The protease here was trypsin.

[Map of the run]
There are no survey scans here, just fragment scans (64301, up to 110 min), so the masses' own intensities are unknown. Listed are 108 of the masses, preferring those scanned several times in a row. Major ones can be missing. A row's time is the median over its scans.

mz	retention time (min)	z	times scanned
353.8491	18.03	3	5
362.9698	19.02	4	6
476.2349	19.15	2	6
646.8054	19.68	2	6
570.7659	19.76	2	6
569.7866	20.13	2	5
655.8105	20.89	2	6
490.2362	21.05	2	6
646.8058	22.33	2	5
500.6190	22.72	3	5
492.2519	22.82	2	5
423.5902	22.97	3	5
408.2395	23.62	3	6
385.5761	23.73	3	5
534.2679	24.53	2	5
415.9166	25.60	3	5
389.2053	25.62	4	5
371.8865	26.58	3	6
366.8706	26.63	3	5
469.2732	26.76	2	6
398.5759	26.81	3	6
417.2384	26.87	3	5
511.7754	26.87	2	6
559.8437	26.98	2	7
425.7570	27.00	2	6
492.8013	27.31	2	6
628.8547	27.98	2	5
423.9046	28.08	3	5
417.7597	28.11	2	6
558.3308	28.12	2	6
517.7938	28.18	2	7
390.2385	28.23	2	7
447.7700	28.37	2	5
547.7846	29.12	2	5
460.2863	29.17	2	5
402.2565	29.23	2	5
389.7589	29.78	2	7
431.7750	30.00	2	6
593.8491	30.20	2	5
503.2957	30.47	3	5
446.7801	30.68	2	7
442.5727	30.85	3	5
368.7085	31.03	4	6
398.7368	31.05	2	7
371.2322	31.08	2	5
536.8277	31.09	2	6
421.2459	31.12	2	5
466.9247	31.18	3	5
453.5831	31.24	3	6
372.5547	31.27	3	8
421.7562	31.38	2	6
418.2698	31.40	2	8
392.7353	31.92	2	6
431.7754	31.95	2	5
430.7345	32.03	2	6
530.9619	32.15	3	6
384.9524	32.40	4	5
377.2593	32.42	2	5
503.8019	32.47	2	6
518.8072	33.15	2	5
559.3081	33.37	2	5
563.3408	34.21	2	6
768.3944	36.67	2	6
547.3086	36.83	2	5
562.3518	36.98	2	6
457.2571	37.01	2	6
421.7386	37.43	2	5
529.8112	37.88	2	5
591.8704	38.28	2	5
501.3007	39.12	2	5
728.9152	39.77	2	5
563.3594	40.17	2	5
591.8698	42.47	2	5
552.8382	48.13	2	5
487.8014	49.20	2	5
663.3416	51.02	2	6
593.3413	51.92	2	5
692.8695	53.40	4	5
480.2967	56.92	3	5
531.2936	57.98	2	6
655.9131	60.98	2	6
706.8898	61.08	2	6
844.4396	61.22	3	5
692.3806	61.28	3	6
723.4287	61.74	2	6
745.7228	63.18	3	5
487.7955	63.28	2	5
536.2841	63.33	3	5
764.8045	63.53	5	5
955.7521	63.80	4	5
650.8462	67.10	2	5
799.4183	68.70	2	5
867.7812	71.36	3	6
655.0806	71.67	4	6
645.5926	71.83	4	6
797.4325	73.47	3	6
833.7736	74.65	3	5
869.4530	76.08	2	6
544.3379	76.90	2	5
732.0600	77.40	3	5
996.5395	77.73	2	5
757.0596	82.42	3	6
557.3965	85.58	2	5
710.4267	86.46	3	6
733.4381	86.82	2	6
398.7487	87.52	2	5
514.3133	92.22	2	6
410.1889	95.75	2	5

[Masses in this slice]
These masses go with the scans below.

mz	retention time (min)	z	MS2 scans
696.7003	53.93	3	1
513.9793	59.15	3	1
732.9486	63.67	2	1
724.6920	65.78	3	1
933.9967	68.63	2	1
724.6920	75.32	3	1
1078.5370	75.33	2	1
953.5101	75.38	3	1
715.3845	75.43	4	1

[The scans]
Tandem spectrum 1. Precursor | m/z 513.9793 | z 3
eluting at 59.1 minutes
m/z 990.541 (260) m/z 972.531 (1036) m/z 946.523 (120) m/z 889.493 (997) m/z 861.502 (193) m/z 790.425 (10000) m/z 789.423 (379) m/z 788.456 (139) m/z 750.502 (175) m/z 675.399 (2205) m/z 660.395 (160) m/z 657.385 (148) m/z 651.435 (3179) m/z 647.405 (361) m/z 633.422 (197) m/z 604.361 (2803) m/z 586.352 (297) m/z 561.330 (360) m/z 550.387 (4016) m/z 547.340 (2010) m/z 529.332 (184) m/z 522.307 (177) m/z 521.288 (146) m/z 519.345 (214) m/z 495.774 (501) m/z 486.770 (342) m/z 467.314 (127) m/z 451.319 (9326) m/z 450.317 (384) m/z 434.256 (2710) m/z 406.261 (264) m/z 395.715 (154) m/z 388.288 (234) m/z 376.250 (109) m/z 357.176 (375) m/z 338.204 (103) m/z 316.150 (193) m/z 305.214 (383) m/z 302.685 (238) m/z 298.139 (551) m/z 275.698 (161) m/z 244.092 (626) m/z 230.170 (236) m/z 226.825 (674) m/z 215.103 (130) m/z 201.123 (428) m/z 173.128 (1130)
Best hit: [TMTpro]-EIGADVTVK[TMTpro]
Match probability: 99%
Not ruled out: none found
Ion assignments: 173.128 = int VT-CO, 201.123 = int VT, 215.103 = int DV, 244.092 = int GAD, 275.698 = y2++, 298.139 = int DVT-H2O, 305.214 = whole tag, 316.150 = int DVT, 357.176 = int IGAD, 406.261 = a1, 434.256 = b1, 451.319 = y1, 519.345 = a2, 529.332 = b2-H2O, 547.340 = b2, 550.387 = y2, 586.352 = b3-H2O, 604.361 = b3, 633.422 = y3-H2O, 647.405 = a4, 651.435 = y3, 657.385 = b4-H2O, 675.399 = b4, 750.502 = y4, 790.425 = b5, 861.502 = a6, 889.493 = b6, 972.531 = b7-H2O, 990.541 = b7

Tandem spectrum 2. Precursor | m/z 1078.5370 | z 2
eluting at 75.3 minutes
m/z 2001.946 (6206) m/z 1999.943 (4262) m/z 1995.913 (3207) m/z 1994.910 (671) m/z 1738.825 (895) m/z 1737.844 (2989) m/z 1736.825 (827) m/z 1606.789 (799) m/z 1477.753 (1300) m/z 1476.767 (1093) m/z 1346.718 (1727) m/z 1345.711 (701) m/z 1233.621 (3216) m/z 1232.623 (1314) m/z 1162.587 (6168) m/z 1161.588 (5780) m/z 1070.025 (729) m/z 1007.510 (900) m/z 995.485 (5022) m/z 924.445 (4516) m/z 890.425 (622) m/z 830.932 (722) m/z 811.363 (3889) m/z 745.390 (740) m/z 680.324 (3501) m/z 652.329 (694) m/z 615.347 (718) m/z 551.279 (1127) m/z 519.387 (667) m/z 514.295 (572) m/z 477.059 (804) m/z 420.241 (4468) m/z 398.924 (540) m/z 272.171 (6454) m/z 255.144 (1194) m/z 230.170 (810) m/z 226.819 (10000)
Best hit: [TMTpro]-DMEMLAPGYTQTLEPR
Match probability: 99%
Not ruled out: none found
Ion assignments: 255.144 = y2-NH3, 272.171 = y2, 420.241 = b1, 514.295 = y4, 551.279 = b2, 615.347 = y5, 652.329 = a3, 680.324 = b3, 811.363 = b4, 924.445 = b5, 995.485 = b6, 1007.510 = y8, 1070.025 = prec-NH3++, 1161.588 = y10, 1162.587 = y10 13C, 1232.623 = y11, 1345.711 = y12, 1476.767 = y13, 1736.825 = y15, 1737.844 = b13-H2O, 1738.825 = b13-NH3

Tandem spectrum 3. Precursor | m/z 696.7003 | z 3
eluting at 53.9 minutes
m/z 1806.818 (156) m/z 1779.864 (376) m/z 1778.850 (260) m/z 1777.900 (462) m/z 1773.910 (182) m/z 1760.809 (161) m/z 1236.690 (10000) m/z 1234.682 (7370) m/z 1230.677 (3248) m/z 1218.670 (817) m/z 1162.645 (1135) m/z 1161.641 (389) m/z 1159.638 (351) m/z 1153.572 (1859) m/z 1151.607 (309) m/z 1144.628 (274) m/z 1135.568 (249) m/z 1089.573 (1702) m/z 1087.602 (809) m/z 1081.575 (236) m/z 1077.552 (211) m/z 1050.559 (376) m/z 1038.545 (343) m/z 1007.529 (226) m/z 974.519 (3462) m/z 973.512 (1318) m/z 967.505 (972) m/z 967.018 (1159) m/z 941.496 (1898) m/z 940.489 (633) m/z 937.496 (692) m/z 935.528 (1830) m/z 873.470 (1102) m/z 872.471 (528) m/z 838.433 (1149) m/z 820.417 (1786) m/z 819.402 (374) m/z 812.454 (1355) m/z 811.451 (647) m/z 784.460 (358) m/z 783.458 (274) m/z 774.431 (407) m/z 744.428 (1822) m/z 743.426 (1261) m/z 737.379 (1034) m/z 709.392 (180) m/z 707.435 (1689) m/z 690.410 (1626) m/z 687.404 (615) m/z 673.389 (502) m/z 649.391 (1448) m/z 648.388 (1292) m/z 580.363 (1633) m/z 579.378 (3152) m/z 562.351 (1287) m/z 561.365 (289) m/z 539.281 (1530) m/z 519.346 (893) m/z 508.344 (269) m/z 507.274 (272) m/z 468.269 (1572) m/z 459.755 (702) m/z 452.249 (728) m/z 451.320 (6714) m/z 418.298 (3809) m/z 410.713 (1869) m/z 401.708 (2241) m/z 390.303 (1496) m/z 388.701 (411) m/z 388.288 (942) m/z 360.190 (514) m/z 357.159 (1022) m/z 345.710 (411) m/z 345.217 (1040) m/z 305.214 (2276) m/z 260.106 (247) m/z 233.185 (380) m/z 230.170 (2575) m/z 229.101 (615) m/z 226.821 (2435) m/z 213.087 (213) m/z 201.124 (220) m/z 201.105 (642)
Best hit: [TMTpro]-M[Oxidation]SPTTVTDPMQQK[TMTpro]
Match probability: 99%
Not ruled out: none found
Ion assignments: 305.214 = whole tag, 345.710 = y3-NH3++, 357.159 = int PMQ, 451.320 = y1, 452.249 = b1, 459.755 = y5-NH3++, 468.269 = y5++, 539.281 = b2, 561.365 = y2-H2O, 562.351 = y2-NH3, 579.378 = y2, 690.410 = y3-NH3, 707.435 = y3, 737.379 = b4, 774.431 = b5-CH4SO, 820.417 = b5-H2O, 838.433 = b5, 935.528 = y5, 937.496 = b6, 1038.545 = b7, 1050.559 = y6, 1089.573 = b8-CH4SO, 1135.568 = b8-H2O, 1151.607 = y7, 1153.572 = b8

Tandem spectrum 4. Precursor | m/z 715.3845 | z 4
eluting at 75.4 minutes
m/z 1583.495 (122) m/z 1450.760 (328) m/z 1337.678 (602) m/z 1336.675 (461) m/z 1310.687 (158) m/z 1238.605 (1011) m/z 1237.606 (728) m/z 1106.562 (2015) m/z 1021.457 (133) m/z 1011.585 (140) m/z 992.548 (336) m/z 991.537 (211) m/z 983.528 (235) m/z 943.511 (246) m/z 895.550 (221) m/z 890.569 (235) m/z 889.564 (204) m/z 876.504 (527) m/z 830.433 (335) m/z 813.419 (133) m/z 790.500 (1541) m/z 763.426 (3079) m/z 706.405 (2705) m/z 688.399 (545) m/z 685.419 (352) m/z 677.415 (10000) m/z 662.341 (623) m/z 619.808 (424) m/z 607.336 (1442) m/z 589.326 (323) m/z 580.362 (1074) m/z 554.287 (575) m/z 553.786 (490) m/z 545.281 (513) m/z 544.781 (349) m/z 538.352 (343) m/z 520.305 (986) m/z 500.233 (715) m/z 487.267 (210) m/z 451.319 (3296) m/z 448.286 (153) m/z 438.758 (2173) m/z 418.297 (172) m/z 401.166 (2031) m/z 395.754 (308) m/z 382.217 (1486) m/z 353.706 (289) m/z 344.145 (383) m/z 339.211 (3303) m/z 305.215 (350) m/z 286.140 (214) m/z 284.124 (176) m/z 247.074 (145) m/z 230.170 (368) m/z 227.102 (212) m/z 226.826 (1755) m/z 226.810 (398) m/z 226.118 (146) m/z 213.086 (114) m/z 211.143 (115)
Best hit: [TMTpro]-QDNPAIPDAPQPATGADPLFSK[TMTpro]
Match probability: 90%
Not ruled out: none found
Ion assignments: 305.215 = whole tag, 448.286 = y5++, 451.319 = y1, 520.305 = a2, 538.352 = y2, 662.341 = b3, 685.419 = y3, 830.433 = b5, 895.550 = y5, 943.511 = b6
Looks chimeric with: [TMTpro]-SGASVGIDDM[Oxidation]VIPEK[TMTpro], charge 3, m/z 714.72; its peaks: 580.362 = y2, 607.336 = b4, 677.415 = y3, 706.405 = b5, 763.426 = b6, 790.500 = y4, 876.504 = b7, 889.564 = y5, 991.537 = b8, 1106.562 = b9

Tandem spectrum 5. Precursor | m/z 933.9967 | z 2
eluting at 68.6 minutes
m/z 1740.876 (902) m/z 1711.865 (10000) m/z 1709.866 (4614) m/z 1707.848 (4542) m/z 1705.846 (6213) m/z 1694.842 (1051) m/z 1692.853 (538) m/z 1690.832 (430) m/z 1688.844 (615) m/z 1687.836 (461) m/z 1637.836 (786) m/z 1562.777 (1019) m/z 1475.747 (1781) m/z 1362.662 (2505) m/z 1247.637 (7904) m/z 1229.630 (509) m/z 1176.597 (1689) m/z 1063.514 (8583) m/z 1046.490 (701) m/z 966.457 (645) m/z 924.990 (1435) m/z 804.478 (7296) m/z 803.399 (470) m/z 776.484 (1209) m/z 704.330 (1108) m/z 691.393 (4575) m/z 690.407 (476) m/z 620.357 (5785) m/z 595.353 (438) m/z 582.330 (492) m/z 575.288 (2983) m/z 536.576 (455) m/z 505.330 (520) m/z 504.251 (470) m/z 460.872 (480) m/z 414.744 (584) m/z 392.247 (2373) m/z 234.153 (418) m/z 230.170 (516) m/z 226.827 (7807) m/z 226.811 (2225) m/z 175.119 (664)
Best hit: [TMTpro]-SIDALPYVEAGSNAR
Match probability: 99%
Not ruled out: none found
Ion assignments: 175.119 = y1, 392.247 = b1, 504.251 = y5, 505.330 = b2, 575.288 = y6, 620.357 = b3, 691.393 = b4, 704.330 = y7, 776.484 = a5, 803.399 = y8, 804.478 = b5, 924.990 = prec-H2O++, 966.457 = y9, 1046.490 = y10-NH3, 1063.514 = y10, 1176.597 = y11, 1229.630 = y12-H2O, 1247.637 = y12, 1362.662 = y13, 1475.747 = y14

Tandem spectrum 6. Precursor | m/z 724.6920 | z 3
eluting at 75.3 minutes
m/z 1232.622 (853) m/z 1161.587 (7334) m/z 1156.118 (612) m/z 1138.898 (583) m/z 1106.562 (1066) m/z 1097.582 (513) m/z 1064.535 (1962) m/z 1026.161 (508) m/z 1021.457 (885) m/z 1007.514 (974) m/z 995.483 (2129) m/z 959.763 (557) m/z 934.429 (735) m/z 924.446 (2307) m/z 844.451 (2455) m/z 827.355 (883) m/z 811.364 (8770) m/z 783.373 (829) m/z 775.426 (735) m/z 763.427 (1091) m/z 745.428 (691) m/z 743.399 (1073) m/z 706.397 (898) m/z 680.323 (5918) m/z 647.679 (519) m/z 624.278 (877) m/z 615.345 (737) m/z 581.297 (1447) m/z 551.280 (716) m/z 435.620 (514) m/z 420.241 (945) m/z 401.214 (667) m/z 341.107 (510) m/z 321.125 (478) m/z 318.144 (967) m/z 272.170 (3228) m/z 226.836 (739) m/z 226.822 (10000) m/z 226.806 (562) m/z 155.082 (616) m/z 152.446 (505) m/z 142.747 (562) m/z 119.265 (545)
Relative to scan 2, the neutral mass is about 15.99 Da heavier. Shared peaks include that scan's b1, b2, b3, y2, y5, y8, y10 and y11. Shifted by that mass: scan 2's b4 to 827.355.
Best hit: [TMTpro]-DMEM[Oxidation]LAPGYTQTLEPR
Match probability: 95%
Not ruled out: none found
Ion assignments: 155.082 = int PG, 272.170 = y2, 318.144 = int PGY, 401.214 = y3, 420.241 = b1, 551.280 = b2, 581.297 = y10++, 615.345 = y5, 680.323 = b3, 743.399 = y6, 827.355 = b4, 844.451 = y7, 1007.514 = y8, 1064.535 = y9, 1161.587 = y10, 1232.622 = y11

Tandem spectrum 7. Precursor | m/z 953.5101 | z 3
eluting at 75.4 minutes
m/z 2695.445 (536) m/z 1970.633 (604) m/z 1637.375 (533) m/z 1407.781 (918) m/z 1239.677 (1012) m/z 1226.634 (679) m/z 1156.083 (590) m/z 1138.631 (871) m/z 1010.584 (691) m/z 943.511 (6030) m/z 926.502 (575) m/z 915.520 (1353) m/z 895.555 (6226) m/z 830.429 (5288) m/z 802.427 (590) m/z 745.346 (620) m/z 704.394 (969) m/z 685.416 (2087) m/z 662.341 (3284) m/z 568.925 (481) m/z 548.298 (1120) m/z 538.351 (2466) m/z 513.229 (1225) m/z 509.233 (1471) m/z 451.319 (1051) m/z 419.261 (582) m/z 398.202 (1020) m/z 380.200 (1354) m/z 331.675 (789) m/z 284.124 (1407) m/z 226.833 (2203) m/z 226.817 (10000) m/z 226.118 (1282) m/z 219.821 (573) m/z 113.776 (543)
Same neutral mass as scan 4, in a different charge state and at about the same time. Shared peaks include scan 4's b3, b5, b6, y1, y2, y3 and y5.
Best hit: [TMTpro]-QDNPAIPDAPQPATGADPLFSK[TMTpro]
Match probability: 99%
Not ruled out: none found
Ion assignments: 226.118 = int PQ, 284.124 = int PDA, 398.202 = int QPAT, 451.319 = y1, 509.233 = int PDAPQ, 513.229 = int PATGAD, 538.351 = y2, 548.298 = b2, 662.341 = b3, 685.416 = y3, 704.394 = y11++, 830.429 = b5, 895.555 = y5, 915.520 = a6, 926.502 = b6-NH3, 943.511 = b6, 1010.584 = y6, 1138.631 = y8, 1226.634 = b9, 1239.677 = y9, 1407.781 = y11

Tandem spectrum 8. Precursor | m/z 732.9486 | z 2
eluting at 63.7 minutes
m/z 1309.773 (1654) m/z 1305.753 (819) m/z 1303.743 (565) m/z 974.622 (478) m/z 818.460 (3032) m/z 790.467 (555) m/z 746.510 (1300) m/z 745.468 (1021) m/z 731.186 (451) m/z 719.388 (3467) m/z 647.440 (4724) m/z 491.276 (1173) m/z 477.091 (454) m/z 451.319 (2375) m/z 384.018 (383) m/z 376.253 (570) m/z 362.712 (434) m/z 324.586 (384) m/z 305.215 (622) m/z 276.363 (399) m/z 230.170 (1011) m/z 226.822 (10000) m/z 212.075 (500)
Best hit: [TMTpro]-ADLN[Deamidated]VPVK[TMTpro]
Match probability: 98%
Not ruled out: none found
Ion assignments: 305.215 = whole tag, 376.253 = b1, 451.319 = y1, 491.276 = b2, 647.440 = y3, 719.388 = b4, 746.510 = y4, 790.467 = a5, 818.460 = b5, 974.622 = y6

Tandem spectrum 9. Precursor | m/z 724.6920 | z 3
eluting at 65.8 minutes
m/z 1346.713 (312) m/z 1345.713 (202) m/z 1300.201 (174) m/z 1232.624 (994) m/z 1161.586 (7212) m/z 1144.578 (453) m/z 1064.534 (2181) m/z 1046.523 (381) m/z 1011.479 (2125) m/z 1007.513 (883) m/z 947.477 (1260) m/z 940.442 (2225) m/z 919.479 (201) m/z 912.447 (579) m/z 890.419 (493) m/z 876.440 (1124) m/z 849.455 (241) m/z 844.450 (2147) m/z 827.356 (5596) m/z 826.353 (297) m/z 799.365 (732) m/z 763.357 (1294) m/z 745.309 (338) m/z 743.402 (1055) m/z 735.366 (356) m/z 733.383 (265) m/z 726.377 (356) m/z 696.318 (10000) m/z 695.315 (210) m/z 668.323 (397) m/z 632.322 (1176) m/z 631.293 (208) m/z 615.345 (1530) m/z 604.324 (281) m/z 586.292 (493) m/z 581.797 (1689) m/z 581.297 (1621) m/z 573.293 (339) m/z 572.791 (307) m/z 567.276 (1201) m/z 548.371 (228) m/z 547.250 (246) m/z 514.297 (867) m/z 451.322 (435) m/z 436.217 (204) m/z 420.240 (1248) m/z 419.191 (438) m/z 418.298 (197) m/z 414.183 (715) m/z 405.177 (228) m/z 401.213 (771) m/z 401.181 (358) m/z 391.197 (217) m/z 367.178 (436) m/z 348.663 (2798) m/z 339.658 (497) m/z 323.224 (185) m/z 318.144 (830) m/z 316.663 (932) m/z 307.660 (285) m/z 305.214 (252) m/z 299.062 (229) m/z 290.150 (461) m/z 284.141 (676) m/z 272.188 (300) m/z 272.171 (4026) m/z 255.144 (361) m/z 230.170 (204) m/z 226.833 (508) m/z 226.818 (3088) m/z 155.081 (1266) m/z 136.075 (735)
Same precursor as scan 6, but 10 min earlier. A modification may sit on another residue here, which would move the fragments between the two sites. The peaks in common include that scan's y5, y6, y7, y8, y9, y10, y10++ and y11.
Best hit: [TMTpro]-DM[Oxidation]EMLAPGYTQTLEPR
Match probability: 99%
Not ruled out: none found
Ion assignments: 136.075 = Imm-Y, 155.081 = int PG, 255.144 = y2-NH3, 272.171 = y2, 305.214 = whole tag, 318.144 = int PGY, 401.213 = y3, 419.191 = int PGYT, 420.240 = b1, 514.297 = y4, 547.250 = int PGYTQ, 567.276 = b2, 581.297 = y10++, 581.797 = y10++ 13C, 615.345 = y5, 632.322 = b3-CH4SO, 668.323 = a3, 696.318 = b3, 726.377 = y6-NH3, 743.402 = y6, 763.357 = b4-CH4SO, 799.365 = a4, 827.356 = b4, 844.450 = y7, 876.440 = b5-CH4SO, 912.447 = a5, 940.442 = b5, 947.477 = b6-CH4SO, 1007.513 = y8, 1011.479 = b6, 1046.523 = y9-H2O, 1064.534 = y9, 1161.586 = y10, 1232.624 = y11, 1345.713 = y12, 1346.713 = y12 13C

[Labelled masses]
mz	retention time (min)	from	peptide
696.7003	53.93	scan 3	[TMTpro]-M[Oxidation]SPTTVTDPMQQK[TMTpro]
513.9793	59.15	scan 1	[TMTpro]-EIGADVTVK[TMTpro]
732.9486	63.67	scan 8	[TMTpro]-ADLN[Deamidated]VPVK[TMTpro]
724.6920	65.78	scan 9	[TMTpro]-DM[Oxidation]EMLAPGYTQTLEPR
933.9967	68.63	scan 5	[TMTpro]-SIDALPYVEAGSNAR
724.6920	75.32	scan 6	[TMTpro]-DMEM[Oxidation]LAPGYTQTLEPR
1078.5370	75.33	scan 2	[TMTpro]-DMEMLAPGYTQTLEPR
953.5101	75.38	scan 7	[TMTpro]-QDNPAIPDAPQPATGADPLFSK[TMTpro]
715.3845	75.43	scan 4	[TMTpro]-QDNPAIPDAPQPATGADPLFSK[TMTpro]